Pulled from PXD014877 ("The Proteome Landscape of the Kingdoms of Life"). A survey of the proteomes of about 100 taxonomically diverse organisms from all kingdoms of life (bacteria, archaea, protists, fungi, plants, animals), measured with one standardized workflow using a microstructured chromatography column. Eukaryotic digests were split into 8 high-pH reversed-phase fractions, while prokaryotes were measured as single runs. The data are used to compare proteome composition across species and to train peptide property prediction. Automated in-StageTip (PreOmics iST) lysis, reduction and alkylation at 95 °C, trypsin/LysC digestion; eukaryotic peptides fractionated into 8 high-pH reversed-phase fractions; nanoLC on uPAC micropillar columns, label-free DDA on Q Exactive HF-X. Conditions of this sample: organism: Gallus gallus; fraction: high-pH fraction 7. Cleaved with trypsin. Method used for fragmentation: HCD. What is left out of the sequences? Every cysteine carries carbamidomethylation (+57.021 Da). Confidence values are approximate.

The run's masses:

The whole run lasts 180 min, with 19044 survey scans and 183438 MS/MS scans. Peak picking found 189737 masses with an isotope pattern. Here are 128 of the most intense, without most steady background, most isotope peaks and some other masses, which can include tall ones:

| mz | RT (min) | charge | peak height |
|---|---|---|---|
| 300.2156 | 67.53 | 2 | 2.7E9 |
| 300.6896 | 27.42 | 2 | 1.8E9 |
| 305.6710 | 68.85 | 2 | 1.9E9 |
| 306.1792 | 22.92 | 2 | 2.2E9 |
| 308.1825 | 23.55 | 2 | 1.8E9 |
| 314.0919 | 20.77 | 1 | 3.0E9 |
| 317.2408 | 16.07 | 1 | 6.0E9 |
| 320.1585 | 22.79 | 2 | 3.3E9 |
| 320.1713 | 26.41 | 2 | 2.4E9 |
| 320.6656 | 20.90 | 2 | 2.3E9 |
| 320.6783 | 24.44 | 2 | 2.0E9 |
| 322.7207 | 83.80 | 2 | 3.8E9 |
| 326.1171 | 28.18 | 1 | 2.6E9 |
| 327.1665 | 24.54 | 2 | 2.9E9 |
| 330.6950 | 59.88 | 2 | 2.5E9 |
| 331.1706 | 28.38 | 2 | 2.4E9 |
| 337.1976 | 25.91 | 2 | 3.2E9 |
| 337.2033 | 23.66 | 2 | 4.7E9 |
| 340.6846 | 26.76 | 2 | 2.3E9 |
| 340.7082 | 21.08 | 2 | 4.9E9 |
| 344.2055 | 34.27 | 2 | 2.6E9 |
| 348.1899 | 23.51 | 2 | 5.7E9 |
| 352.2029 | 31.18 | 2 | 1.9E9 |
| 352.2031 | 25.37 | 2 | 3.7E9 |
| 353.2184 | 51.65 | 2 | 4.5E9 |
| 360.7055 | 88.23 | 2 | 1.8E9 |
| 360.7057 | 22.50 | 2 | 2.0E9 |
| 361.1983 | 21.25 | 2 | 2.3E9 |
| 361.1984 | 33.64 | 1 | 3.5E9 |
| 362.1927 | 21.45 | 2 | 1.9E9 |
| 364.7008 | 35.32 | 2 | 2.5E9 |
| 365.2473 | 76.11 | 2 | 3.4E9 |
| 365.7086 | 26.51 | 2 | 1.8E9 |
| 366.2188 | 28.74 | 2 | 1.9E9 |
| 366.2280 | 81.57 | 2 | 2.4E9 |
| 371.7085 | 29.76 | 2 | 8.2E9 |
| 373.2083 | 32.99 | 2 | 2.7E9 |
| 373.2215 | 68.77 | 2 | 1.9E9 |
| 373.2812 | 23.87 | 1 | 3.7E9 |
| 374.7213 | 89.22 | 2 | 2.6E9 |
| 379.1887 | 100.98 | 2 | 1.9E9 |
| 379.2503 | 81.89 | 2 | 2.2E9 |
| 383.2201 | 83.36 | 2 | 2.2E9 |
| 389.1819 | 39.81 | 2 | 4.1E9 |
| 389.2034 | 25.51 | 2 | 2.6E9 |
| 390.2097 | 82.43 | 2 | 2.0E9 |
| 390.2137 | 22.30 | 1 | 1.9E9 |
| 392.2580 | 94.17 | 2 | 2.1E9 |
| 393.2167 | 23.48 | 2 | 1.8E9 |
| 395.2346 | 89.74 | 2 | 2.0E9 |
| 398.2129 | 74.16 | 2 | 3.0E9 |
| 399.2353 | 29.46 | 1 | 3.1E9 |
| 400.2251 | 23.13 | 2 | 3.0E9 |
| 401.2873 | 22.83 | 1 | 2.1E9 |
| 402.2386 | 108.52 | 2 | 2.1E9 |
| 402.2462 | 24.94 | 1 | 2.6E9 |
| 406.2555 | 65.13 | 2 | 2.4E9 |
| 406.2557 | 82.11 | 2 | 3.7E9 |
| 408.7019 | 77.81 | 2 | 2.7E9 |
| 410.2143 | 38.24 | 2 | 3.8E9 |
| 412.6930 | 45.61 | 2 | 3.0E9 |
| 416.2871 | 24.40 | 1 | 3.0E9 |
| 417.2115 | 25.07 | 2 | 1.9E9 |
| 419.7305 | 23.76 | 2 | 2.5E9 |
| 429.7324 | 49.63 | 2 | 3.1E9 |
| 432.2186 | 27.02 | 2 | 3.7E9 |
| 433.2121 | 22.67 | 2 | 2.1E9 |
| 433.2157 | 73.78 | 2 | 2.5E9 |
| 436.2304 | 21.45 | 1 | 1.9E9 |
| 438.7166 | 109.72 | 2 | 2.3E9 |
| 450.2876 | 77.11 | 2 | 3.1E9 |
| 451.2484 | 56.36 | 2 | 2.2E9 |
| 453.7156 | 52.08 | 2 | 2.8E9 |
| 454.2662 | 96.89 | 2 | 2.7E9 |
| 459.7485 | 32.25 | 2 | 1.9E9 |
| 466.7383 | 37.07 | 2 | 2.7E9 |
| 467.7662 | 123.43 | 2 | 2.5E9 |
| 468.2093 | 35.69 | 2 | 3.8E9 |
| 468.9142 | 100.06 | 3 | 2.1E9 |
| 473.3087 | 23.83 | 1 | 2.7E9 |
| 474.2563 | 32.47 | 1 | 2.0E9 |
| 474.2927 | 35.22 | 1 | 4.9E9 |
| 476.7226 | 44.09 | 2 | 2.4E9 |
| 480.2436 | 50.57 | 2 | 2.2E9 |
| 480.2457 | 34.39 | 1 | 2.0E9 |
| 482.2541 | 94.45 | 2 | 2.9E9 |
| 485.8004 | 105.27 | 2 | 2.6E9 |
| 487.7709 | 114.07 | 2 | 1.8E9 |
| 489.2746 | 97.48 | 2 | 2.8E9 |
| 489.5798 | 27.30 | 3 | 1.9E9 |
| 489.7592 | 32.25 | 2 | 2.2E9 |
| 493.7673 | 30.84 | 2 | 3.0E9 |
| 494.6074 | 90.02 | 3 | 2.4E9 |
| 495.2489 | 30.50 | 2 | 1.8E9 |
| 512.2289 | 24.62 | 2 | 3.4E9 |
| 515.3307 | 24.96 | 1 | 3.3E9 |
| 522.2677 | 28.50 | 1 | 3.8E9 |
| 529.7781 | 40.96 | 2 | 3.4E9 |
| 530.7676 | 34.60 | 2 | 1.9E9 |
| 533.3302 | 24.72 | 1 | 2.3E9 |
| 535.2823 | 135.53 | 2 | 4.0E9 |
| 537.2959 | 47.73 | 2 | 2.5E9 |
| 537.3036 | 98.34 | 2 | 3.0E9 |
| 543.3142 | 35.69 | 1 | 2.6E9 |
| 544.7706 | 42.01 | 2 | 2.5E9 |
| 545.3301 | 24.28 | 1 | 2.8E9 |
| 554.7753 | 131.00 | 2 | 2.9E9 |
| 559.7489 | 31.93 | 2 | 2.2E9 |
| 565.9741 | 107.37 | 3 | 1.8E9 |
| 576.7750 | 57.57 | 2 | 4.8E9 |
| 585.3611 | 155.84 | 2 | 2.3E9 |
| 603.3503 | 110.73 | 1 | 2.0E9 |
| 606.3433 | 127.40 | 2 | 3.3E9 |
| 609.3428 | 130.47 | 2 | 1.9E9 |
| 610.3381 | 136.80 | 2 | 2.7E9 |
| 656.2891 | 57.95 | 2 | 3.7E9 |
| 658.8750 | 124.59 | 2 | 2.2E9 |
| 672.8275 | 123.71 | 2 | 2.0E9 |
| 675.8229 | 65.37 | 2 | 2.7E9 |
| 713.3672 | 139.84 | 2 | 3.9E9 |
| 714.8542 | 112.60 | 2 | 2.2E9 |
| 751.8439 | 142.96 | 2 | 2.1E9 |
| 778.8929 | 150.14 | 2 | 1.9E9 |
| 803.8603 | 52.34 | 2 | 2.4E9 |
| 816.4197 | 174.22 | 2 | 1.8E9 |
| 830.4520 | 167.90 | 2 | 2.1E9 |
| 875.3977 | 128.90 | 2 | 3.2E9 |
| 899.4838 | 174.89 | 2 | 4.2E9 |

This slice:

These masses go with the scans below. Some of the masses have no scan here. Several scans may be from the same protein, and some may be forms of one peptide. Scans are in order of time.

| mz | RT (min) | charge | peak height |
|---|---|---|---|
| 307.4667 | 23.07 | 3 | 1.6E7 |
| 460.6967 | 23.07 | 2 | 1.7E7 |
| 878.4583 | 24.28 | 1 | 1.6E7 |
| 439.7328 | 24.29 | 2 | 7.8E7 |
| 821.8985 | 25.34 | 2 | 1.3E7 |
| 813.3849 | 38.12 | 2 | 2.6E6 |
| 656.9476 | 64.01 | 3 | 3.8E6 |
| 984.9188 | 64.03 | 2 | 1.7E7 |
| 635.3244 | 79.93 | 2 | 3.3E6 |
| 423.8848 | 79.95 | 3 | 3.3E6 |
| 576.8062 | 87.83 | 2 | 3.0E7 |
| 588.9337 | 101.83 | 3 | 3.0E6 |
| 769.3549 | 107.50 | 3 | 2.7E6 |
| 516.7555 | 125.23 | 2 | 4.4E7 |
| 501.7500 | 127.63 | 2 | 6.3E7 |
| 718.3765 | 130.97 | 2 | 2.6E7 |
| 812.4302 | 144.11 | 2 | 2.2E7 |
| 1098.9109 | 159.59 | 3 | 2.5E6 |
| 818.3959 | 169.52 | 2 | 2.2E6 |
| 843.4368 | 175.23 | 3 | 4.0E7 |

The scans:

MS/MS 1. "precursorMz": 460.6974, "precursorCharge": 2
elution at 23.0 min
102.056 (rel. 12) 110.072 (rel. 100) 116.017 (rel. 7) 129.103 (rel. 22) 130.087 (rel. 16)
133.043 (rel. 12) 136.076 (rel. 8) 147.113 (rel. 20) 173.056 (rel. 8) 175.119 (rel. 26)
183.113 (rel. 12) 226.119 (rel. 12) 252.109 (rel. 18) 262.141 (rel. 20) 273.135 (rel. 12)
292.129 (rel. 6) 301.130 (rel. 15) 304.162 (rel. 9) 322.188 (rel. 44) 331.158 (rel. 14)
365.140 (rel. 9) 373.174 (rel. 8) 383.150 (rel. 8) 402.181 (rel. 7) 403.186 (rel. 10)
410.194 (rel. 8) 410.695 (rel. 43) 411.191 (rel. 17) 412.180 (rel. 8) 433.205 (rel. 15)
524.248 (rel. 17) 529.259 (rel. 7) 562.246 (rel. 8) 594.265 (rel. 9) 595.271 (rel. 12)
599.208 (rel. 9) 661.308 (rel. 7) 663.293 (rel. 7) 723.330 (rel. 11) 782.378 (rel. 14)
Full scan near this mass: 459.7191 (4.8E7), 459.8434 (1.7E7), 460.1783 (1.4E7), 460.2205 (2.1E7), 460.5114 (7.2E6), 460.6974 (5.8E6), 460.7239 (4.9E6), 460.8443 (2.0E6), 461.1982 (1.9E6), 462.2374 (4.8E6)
Potential peptides:
1. DGSHSDFR, probability 0.99
From: RNA binding motif protein 6 (RBM6, A0A1D5PAD2)
Matched peaks: {"immonium H": 110.072, "b2": 173.056, "y1": 175.119, "y2": 322.188, "y5^2": 331.158, "y7^2": 403.186, "y4": 524.248, "b6": 599.208, "y5": 661.308}
Apparently also in the isolation window: HNMCGDTEEER, 3+, precursor 459.84. Ions: b2 252.109, y2 304.162, b3 383.150, y3 433.205, y4 562.246, y5 663.293

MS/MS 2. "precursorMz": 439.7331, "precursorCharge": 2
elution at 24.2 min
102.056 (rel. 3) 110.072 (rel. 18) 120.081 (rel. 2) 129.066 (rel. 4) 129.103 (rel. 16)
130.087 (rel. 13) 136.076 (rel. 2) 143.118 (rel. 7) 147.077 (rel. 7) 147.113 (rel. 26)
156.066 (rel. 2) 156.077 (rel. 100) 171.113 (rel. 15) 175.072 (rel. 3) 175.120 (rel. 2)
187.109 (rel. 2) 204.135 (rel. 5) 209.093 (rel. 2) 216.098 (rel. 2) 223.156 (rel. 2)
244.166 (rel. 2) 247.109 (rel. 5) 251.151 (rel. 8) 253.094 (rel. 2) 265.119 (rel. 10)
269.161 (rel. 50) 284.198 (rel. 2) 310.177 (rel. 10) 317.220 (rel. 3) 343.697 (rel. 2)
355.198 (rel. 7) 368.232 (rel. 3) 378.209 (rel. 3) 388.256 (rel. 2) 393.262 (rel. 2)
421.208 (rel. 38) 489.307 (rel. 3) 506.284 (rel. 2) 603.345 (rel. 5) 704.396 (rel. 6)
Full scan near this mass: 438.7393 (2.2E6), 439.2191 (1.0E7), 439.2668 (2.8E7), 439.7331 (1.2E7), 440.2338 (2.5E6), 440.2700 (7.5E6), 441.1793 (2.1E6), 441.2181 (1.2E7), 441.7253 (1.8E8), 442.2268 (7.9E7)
Potential peptides:
1. SSTNTALGK, probability 0.99
From: Small ribosomal subunit protein mS39 (PTCD3, A0A8V0YWH6)
Matched peaks: {"y1-H2O": 129.103, "y1-NH3": 130.087, "a2": 147.077, "y1": 147.113, "b2": 175.072, "y2-NH3": 187.109, "y2": 204.135, "y3": 317.220, "y7-H2O^2": 343.697, "y4": 388.256, "y5": 489.307, "y6": 603.345, "y7": 704.396}

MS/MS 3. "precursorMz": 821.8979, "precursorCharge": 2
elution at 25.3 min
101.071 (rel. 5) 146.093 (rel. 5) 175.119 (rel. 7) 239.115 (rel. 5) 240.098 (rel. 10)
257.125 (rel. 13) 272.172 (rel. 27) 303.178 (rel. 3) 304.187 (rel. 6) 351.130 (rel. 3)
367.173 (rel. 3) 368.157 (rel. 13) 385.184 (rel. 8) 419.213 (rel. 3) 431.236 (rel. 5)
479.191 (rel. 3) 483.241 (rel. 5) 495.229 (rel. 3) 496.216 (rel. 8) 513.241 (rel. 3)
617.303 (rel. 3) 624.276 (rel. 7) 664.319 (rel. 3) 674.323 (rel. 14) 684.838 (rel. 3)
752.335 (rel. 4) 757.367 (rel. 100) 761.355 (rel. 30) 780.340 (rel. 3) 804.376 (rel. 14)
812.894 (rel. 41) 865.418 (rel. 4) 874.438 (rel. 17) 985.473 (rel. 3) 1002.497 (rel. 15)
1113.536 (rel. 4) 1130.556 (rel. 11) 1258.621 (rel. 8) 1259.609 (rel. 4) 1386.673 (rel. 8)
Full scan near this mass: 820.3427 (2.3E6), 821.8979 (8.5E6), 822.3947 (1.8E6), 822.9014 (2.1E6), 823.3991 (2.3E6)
Potential peptides:
1. QQQQQQLSGGEQQR, probability 0.99
From: RNA binding motif protein 6 (RBM6, A0A1D5PAD2)
Matched peaks: {"a1": 101.071, "y1": 175.119, "b2-H2O": 239.115, "b2-NH3": 240.098, "b2": 257.125, "y2": 303.178, "b3-H2O": 367.173, "b3-NH3": 368.157, "b3": 385.184, "y3": 431.236, "b4-H2O": 495.229, "b4-NH3": 496.216, "b4": 513.241, "y5": 617.303, "b5-NH3": 624.276, "y6": 674.323, "y12-H2O^2": 684.838, "b6-NH3": 752.335, "y7": 761.355, "p-H2O^2": 812.894, "b7-NH3": 865.418, "y8": 874.438, "y9-NH3": 985.473, "y9": 1002.497, "y10-NH3": 1113.536, "y10": 1130.556, "y11": 1258.621, "y12": 1386.673}

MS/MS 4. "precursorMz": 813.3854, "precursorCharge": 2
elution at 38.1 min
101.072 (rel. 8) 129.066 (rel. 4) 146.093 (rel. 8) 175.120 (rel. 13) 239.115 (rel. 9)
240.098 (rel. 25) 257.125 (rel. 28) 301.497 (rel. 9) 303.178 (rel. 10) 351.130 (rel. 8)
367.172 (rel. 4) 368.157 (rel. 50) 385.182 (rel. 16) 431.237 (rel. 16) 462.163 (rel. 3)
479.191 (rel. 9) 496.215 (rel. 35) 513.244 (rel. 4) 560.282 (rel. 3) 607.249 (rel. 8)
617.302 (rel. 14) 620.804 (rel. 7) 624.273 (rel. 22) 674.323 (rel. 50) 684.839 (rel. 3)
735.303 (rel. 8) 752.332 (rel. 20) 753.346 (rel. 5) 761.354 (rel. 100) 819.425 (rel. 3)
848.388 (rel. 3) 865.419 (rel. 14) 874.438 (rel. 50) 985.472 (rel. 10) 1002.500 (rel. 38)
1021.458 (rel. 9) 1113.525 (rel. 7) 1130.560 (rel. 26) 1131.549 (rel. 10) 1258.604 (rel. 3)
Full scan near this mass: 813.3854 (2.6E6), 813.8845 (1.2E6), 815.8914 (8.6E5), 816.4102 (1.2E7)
Against scan 3, this peptide measures about 17.03 Da lighter. Shared peaks include that scan's y3, y5, y6, y7, y8, y9, y10 and y11. Moved by the same mass: scan 3's b2 to 240.098, b3 to 368.157, b4 to 496.215.
Potential peptides:
1. [Gln->pyro-Glu]-QQQQQQLSGGEQQR, probability 0.99
From: RNA binding motif protein 6 (RBM6, A0A1D5PAD2)
Matched peaks: {"immonium Q": 101.072, "y1": 175.120, "b2": 240.098, "QQ internal": 257.125, "y2": 303.178, "b3-NH3": 351.130, "b3": 368.157, "QQQ internal": 385.182, "y3": 431.237, "b4-NH3": 479.191, "b4": 496.215, "QQQQ internal": 513.244, "y4": 560.282, "b5-NH3": 607.249, "y5": 617.302, "y11-H2O^2": 620.804, "b5": 624.273, "y6": 674.323, "y12-H2O^2": 684.839, "b6-NH3": 735.303, "b6": 752.332, "y7": 761.354, "b7-NH3": 848.388, "b7": 865.419, "y8": 874.438, "y9-NH3": 985.472, "y9": 1002.500, "y10-NH3": 1113.525, "y10": 1130.560, "y11": 1258.604}

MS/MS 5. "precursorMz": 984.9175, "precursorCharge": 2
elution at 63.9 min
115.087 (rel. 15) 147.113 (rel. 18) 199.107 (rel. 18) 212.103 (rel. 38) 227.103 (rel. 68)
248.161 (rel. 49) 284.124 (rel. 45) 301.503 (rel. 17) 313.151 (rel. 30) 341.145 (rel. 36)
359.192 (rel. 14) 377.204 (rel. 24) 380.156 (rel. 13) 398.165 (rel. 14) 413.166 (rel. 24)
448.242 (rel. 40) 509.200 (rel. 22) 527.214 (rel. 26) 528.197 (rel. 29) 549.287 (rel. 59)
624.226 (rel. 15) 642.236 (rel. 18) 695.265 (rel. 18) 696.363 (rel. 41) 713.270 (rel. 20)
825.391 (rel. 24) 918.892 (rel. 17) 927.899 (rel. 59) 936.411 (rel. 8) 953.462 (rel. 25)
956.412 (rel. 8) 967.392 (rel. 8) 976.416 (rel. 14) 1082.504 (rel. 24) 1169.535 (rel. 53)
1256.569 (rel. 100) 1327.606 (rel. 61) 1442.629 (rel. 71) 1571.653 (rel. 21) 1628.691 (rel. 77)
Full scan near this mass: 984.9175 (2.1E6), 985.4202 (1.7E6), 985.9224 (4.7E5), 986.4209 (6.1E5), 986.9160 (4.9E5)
Potential peptides:
1. GGPEGEDASSEQEFTAETK, probability 0.99
From: RNA binding motif protein 6 (RBM6, A0A1D5PAD2)
Matched peaks: {"y1": 147.113, "PE-CO internal": 199.107, "b3": 212.103, "PE internal": 227.103, "y2": 248.161, "GPE internal": 284.124, "a4": 313.151, "b4": 341.145, "y3-H2O": 359.192, "y3": 377.204, "b5-H2O": 380.156, "b5": 398.165, "PEGE internal": 413.166, "y4": 448.242, "b6-H2O": 509.200, "b6": 527.214, "PEGED internal": 528.197, "y5": 549.287, "b7-H2O": 624.226, "b7": 642.236, "b8-H2O": 695.265, "y6": 696.363, "b8": 713.270, "y7": 825.391, "y17-H2O^2": 918.892, "y17^2": 927.899, "y8": 953.462, "y18^2": 956.412, "p-NH3^2": 976.416, "y9": 1082.504, "y10": 1169.535, "y11": 1256.569, "y12": 1327.606, "y13": 1442.629, "y14": 1571.653, "y15": 1628.691}

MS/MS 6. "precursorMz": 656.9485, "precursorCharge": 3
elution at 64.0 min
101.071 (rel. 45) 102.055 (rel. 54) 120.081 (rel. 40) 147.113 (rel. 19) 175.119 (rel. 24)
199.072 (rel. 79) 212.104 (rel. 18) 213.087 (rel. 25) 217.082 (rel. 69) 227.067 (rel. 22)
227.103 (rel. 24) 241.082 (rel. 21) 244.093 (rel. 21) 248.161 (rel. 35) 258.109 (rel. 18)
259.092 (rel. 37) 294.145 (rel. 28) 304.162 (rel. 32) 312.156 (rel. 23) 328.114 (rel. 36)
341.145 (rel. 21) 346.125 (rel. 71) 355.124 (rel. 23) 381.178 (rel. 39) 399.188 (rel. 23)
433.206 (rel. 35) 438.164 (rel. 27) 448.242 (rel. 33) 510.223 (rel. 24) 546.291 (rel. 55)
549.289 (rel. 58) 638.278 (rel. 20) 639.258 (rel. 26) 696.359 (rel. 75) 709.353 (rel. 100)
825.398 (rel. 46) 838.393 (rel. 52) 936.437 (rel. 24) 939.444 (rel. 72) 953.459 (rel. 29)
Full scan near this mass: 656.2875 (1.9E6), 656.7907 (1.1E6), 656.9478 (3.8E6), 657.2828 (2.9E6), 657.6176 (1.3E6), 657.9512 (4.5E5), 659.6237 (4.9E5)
The same neutral mass as scan 5, at another charge and at about the same time. Shared peaks include that scan's b4, y1, y2, y4, y5, y6, y7 and y8.
Potential peptides:
1. GGPEGEDASSEQEFTAETK, probability 0.99
From: RNA binding motif protein 6 (RBM6, A0A1D5PAD2)
Matched peaks: {"immonium Q": 101.071, "immonium E": 102.055, "immonium F": 120.081, "y1": 147.113, "b3": 212.104, "y2": 248.161, "b4": 341.145, "y4": 448.242, "y5": 549.289, "y6": 696.359, "y7": 825.398, "y8-NH3": 936.437, "y8": 953.459}
Apparently also in the isolation window: EDQTEYLEER, 2+, precursor 656.29. Ions: y1 175.119, y2 304.162, y3 433.206, y4 546.291, y5 709.353, y6 838.393, y7 939.444

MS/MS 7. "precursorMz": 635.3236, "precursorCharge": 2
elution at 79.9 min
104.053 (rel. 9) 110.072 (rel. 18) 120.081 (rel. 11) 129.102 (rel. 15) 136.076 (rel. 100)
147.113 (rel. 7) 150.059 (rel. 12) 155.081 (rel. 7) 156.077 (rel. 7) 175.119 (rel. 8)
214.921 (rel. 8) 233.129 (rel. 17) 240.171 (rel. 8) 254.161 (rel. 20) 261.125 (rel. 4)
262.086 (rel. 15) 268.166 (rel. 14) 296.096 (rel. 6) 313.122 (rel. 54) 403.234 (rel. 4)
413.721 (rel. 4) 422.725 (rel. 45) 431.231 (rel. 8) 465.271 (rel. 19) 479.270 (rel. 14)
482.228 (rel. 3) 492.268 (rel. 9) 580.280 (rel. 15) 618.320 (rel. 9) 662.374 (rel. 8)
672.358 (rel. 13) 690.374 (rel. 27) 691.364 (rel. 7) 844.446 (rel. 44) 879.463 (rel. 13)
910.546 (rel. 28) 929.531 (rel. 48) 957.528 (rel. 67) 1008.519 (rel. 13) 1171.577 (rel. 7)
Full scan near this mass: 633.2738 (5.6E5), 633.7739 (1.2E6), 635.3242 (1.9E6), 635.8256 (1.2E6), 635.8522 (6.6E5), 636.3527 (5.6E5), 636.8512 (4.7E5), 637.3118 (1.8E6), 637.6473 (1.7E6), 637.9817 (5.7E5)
Potential peptides:
1. RPHTPTPGIYM, probability 0.99
From: Transformer-2 protein homolog beta (Q9DDU8)
Matched peaks: {"immonium M": 104.053, "immonium H": 110.072, "immonium Y": 136.076, "y1": 150.059, "PG internal": 155.081, "b2": 254.161, "PGI internal": 268.166, "y2": 313.122, "b8-H2O^2": 413.721, "b8^2": 422.725, "PGIY internal": 431.231, "b9^2": 479.270, "b4": 492.268, "y5": 580.280, "a6": 662.374, "b6-H2O": 672.358, "b6": 690.374, "b8": 844.446, "a9": 929.531, "b9": 957.528}

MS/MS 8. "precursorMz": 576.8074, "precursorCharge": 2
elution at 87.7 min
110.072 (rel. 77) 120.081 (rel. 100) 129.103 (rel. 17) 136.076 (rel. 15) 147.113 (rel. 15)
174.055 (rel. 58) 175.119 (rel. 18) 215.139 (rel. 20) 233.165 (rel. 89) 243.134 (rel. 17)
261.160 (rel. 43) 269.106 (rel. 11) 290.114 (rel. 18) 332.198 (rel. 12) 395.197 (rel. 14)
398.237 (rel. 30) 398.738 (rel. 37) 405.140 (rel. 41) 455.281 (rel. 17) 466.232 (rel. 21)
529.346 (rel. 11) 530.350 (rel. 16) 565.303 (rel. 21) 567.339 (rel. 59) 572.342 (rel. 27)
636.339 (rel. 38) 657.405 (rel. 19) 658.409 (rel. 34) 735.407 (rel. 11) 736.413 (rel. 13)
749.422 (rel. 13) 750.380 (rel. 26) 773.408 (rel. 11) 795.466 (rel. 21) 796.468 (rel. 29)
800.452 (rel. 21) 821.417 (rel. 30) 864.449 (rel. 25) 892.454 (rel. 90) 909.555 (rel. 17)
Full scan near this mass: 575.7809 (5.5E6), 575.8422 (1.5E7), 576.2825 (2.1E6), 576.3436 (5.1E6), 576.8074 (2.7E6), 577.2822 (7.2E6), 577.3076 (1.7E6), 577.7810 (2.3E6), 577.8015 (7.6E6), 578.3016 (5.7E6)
Potential peptides:
1. FLAAAQQEFK, probability 0.90
From: GDP-mannose pyrophosphorylase A (GMPPA, F1NYN9)
Matched peaks: {"immonium F": 120.081, "y1-H2O": 129.103, "y1": 147.113, "a2": 233.165, "b2": 261.160, "b3": 332.198, "y6": 750.380, "y7": 821.417, "y8": 892.454}

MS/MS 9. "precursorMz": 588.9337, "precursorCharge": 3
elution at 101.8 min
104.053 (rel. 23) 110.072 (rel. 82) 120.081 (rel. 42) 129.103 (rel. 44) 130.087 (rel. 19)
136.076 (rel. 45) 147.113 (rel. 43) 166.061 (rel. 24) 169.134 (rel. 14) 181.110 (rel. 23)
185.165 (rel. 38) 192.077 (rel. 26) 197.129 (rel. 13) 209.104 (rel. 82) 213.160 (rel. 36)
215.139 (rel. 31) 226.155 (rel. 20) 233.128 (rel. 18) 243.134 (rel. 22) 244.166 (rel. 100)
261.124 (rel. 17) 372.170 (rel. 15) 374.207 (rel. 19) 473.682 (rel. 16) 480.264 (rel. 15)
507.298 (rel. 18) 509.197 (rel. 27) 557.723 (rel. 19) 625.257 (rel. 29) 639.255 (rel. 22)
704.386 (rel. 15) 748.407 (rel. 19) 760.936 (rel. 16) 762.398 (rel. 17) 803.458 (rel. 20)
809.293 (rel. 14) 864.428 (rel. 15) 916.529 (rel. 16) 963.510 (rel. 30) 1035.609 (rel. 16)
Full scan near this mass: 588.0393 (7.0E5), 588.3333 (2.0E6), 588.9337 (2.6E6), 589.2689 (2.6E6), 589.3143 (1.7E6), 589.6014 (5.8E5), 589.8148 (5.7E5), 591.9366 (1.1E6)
Potential peptides:
1. AHYMFHDDPYLMPK, probability 0.99
From: Small ribosomal subunit protein mS39 (PTCD3, A0A8V0YWH6)
Matched peaks: {"immonium M": 104.053, "immonium H": 110.072, "immonium F": 120.081, "y1-H2O": 129.103, "y1-NH3": 130.087, "immonium Y": 136.076, "y1": 147.113, "a2": 181.110, "b2": 209.104, "y2-H2O": 226.155, "PY-CO internal": 233.128, "y2": 244.166, "PY internal": 261.124, "b3": 372.170, "PYL internal": 374.207, "b8^2": 509.197, "b9^2": 557.723, "b10^2": 639.255, "y6": 748.407}

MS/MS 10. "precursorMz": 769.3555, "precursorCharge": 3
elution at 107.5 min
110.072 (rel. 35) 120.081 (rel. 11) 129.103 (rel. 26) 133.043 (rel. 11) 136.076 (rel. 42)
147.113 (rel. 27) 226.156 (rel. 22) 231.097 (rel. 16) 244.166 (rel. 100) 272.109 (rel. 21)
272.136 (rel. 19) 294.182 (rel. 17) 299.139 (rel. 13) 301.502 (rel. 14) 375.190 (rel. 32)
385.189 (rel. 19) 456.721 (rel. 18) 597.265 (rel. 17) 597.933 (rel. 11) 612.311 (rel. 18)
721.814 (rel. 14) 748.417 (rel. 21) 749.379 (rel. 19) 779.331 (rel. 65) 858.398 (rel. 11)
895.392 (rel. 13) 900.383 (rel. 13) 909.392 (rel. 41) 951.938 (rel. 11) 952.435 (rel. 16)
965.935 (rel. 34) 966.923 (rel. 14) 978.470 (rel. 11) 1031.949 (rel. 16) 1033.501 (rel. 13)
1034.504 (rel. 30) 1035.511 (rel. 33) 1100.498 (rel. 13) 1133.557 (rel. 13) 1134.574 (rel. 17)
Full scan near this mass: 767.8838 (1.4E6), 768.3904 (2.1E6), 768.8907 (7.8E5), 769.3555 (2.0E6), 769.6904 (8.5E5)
Potential peptides:
1. RDPTAAHYMFHDDPYLMPK at M+1, probability 0.99
From: Small ribosomal subunit protein mS39 (PTCD3, A0A8V0YWH6)
Matched peaks: {"immonium H": 110.072, "immonium F": 120.081, "y1-H2O": 129.103, "immonium Y": 136.076, "y1": 147.113, "y2-H2O": 226.156, "y2": 244.166, "b2": 272.136, "b7^2": 375.190, "b8^2": 456.721, "b6": 612.311, "b12^2": 721.814, "y6": 748.417, "b7": 749.379, "b13^2": 779.331, "b15-H2O^2": 900.383, "b15^2": 909.392, "b16^2": 965.935, "y8": 978.470}

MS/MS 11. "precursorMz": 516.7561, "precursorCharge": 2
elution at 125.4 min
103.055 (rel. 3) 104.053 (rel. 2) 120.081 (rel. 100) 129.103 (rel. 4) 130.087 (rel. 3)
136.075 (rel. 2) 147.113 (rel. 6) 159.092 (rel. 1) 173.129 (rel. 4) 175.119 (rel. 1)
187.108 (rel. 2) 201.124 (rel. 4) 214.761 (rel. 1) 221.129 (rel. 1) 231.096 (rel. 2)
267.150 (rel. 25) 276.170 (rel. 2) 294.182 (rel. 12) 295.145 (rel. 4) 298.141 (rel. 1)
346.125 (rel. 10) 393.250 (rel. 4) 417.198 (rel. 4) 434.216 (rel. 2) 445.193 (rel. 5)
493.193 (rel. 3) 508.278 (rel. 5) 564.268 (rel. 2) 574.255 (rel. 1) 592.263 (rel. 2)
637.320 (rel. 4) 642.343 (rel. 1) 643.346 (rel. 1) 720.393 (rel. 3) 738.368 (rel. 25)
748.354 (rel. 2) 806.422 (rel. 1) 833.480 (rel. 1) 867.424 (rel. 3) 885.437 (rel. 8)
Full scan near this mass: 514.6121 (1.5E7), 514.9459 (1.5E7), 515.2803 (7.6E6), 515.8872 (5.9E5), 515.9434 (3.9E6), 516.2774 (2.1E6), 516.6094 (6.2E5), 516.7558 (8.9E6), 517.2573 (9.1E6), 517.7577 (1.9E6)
Potential peptides:
1. FFTEDVFK, probability 0.99
From: RNA binding motif protein 6 (RBM6, A0A1D5PAD2)
Matched peaks: {"immonium F": 120.081, "y1-H2O": 129.103, "y1-NH3": 130.087, "y1": 147.113, "TE internal": 231.096, "a2": 267.150, "y2-H2O": 276.170, "y2": 294.182, "b2": 295.145, "TED internal": 346.125, "y3": 393.250, "y7-H2O^2": 434.216, "TEDV internal": 445.193, "FTED internal": 493.193, "y4": 508.278, "y5": 637.320, "y6": 738.368, "y7-H2O": 867.424, "y7": 885.437}

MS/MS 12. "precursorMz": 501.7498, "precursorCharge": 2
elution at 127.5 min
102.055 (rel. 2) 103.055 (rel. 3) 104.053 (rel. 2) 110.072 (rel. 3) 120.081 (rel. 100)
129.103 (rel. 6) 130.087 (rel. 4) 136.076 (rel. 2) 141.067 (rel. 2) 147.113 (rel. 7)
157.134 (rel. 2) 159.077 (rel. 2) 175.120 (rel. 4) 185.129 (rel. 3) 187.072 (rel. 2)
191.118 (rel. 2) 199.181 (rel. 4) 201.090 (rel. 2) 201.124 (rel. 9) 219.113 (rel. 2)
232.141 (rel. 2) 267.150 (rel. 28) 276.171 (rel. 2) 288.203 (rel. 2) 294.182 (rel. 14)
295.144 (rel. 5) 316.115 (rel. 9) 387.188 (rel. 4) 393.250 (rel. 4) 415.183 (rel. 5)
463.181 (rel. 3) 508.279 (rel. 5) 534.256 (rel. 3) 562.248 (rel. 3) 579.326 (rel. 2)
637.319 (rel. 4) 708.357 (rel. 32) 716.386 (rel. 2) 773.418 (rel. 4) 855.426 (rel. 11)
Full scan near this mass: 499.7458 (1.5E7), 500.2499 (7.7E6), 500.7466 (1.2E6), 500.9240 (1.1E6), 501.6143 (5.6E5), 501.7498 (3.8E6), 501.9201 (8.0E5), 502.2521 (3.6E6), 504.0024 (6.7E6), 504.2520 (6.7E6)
Potential peptides:
1. FFAEDVFK, probability 0.99
From: RNA binding motif protein 6 (RBM6, A0A1D5PAD2)
Matched peaks: {"immonium E": 102.055, "immonium F": 120.081, "y1-H2O": 129.103, "y1-NH3": 130.087, "y1": 147.113, "FA-CO internal": 191.118, "FA internal": 219.113, "a2": 267.150, "y2-H2O": 276.171, "y2": 294.182, "b2": 295.144, "AED internal": 316.115, "y3": 393.250, "AEDV internal": 415.183, "FAED internal": 463.181, "y4": 508.279, "y5": 637.319, "y6": 708.357, "y7": 855.426}

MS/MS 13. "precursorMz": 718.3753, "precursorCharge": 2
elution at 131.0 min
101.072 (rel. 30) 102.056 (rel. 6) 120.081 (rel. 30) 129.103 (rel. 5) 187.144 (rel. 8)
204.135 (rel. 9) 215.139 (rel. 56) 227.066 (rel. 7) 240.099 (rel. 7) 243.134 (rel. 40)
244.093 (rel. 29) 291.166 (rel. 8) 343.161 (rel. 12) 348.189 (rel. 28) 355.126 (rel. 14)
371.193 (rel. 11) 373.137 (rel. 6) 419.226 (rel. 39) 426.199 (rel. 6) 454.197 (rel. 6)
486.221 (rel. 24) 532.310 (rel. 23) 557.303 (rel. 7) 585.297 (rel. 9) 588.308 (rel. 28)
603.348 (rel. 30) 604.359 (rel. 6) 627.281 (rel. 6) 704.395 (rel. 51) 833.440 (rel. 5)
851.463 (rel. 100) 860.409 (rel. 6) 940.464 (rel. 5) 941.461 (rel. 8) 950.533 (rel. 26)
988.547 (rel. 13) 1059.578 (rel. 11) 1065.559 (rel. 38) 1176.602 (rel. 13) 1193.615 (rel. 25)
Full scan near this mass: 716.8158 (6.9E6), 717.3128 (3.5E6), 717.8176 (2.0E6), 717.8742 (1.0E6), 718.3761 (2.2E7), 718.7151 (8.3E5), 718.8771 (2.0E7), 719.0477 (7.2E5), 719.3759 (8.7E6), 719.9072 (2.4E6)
Potential peptides:
1. LEQDVFTALAGSGK, probability 0.99
From: GDP-mannose pyrophosphorylase A (GMPPA, F1NYN9)
Matched peaks: {"immonium Q": 101.072, "immonium E": 102.056, "immonium F": 120.081, "y1-H2O": 129.103, "y2": 204.135, "a2": 215.139, "b2": 243.134, "QD internal": 244.093, "y3": 291.166, "QDV internal": 343.161, "y4": 348.189, "EQD-H2O internal": 355.126, "b3": 371.193, "EQD internal": 373.137, "y5": 419.226, "b4": 486.221, "y6": 532.310, "y12-H2O^2": 588.308, "y7": 603.348, "y8": 704.395, "y9": 851.463, "y10": 950.533, "y11": 1065.559, "y12-NH3": 1176.602, "y12": 1193.615}

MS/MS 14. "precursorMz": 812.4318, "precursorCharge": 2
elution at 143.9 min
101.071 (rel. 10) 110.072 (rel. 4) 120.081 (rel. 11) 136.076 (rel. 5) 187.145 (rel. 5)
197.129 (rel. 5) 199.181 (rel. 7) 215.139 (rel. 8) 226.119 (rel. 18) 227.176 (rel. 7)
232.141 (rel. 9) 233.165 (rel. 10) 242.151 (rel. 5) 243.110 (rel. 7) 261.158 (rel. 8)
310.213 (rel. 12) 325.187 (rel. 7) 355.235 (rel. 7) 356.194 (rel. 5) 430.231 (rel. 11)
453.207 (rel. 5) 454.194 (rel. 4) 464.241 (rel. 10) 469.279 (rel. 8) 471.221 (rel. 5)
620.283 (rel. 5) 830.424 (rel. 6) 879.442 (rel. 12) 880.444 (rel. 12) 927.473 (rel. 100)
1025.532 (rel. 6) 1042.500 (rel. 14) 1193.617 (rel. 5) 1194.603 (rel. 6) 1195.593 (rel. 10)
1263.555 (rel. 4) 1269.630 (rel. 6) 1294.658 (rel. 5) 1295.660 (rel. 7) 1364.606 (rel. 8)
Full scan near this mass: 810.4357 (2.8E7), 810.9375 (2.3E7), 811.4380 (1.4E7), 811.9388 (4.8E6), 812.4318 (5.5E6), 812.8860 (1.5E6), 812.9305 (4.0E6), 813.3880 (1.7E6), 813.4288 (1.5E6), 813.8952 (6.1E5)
Potential peptides:
1. ILQNLDPPICIDGR, probability 0.99
From: RNA binding motif protein 6 (RBM6, A0A1D5PAD2)
Matched peaks: {"immonium Q": 101.071, "a2": 199.181, "b2": 227.176, "y2": 232.141, "LQ internal": 242.151, "QN internal": 243.110, "b3": 355.235, "LQN internal": 356.194, "y8^2": 464.241, "b4": 469.279, "QNLD internal": 471.221, "y5": 620.283, "y7": 830.424, "y8": 927.473, "y9": 1042.500, "y11": 1269.630}

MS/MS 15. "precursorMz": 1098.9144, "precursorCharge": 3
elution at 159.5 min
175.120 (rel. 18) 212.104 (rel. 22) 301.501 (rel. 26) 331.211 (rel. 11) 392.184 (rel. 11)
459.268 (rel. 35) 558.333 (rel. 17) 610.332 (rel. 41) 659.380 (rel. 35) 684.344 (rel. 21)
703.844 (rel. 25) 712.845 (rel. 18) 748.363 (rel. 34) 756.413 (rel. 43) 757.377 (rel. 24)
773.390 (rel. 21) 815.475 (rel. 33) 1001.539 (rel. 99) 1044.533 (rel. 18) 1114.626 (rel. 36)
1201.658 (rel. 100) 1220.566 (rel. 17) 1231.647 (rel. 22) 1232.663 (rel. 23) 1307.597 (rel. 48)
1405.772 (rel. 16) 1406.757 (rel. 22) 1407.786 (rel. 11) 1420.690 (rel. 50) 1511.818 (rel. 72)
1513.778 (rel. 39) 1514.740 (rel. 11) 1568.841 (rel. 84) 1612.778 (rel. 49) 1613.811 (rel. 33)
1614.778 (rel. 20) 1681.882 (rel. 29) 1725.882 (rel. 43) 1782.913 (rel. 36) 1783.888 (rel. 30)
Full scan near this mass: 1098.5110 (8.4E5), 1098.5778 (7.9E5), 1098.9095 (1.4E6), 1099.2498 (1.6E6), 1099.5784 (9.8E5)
Potential peptides:
1. GNVYIHPTASVDSTAVLGPNVSIGEGVTVGAGVR at M+1, probability 0.90
From: GDP-mannose pyrophosphorylase A (GMPPA, F1NYN9)
Matched peaks: {"y1": 175.120, "PN internal": 212.104, "y3": 331.211, "y5": 459.268, "y6": 558.333, "y7": 659.380, "b6": 684.344, "b14-H2O^2": 712.845, "b15-H2O^2": 748.363, "y16^2": 756.413, "b15^2": 757.377, "y9": 815.475, "y11": 1001.539, "y12": 1114.626, "y13": 1201.658, "y16": 1511.818, "y17": 1568.841, "b16": 1612.778, "b17": 1725.882, "b18": 1782.913}

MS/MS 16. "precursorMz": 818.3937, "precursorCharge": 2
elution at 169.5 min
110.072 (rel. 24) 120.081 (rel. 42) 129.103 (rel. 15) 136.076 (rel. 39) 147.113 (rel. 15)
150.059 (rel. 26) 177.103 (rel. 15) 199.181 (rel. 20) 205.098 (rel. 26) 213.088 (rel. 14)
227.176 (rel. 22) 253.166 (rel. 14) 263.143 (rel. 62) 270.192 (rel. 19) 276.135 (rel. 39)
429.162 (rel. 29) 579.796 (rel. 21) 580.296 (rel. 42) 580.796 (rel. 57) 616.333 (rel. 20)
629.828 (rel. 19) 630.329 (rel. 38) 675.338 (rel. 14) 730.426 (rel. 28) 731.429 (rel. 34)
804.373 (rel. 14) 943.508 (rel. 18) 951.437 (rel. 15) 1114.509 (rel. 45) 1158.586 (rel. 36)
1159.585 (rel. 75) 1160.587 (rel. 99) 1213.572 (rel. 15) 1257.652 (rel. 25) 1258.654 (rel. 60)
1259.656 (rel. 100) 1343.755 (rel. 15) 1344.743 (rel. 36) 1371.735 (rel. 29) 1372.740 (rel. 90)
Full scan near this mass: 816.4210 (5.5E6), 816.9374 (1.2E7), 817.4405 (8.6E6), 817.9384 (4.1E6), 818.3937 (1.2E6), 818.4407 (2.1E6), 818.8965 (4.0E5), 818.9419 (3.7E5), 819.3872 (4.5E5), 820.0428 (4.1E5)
Potential peptides:
1. GFAFVYFENVEDAK, probability 0.90
From: Transformer-2 protein homolog beta (Q9DDU8)
Matched peaks: {"immonium F": 120.081, "y1-H2O": 129.103, "immonium Y": 136.076, "y1": 147.113, "a2": 177.103, "b2": 205.098, "b3": 276.135, "y6": 675.338, "y7": 804.373, "y8": 951.437, "y9": 1114.509, "y10": 1213.572}

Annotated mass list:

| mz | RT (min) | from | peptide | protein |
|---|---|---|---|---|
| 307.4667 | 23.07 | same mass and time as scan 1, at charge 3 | DGSHSDFR | RBM6 |
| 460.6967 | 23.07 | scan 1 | DGSHSDFR | RBM6 |
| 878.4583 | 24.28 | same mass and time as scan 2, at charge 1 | SSTNTALGK | PTCD3 |
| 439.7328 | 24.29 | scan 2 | SSTNTALGK | PTCD3 |
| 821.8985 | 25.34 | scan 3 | QQQQQQLSGGEQQR | RBM6 |
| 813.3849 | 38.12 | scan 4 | [Gln->pyro-Glu]-QQQQQQLSGGEQQR | RBM6 |
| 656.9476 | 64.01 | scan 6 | GGPEGEDASSEQEFTAETK | RBM6 |
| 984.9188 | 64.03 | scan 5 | GGPEGEDASSEQEFTAETK | RBM6 |
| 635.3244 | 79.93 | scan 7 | RPHTPTPGIYM | Transformer-2 protein homolog beta (Q9DDU8) |
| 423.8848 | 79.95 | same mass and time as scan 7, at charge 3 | RPHTPTPGIYM | Transformer-2 protein homolog beta (Q9DDU8) |
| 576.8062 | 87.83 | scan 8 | FLAAAQQEFK | GMPPA |
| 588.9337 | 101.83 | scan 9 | AHYMFHDDPYLMPK | PTCD3 |
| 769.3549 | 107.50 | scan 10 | RDPTAAHYMFHDDPYLMPK at M+1 | PTCD3 |
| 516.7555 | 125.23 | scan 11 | FFTEDVFK | RBM6 |
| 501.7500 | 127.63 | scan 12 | FFAEDVFK | RBM6 |
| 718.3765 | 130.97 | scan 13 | LEQDVFTALAGSGK | GMPPA |
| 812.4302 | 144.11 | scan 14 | ILQNLDPPICIDGR | RBM6 |
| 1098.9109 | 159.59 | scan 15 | GNVYIHPTASVDSTAVLGPNVSIGEGVTVGAGVR at M+1 | GMPPA |
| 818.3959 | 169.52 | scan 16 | GFAFVYFENVEDAK | Transformer-2 protein homolog beta (Q9DDU8) |
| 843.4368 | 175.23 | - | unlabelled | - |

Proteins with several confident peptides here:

- Scans 1, 3, 4, 5, 6, 11, 12 and 14: 6 peptides of RNA binding motif protein 6 (RBM6, A0A1D5PAD2). These scans cover residues 200-207, 384-397, 595-613, 755-768, 904-911 and 934-941 of its 1180 residues.
- Scans 2, 9 and 10: 3 peptides of Small ribosomal subunit protein mS39 (PTCD3, A0A8V0YWH6). These scans cover residues 25-33 and 68-86 of its 671 residues.
- Scans 7 and 16: 2 peptides of Transformer-2 protein homolog beta (Q9DDU8). These scans cover residues 160-173 and 198-208 of its 289 residues.
- Scans 8, 13 and 15: 3 peptides of GDP-mannose pyrophosphorylase A (GMPPA, F1NYN9). These scans cover residues 69-78, 230-243 and 293-326 of its 428 residues.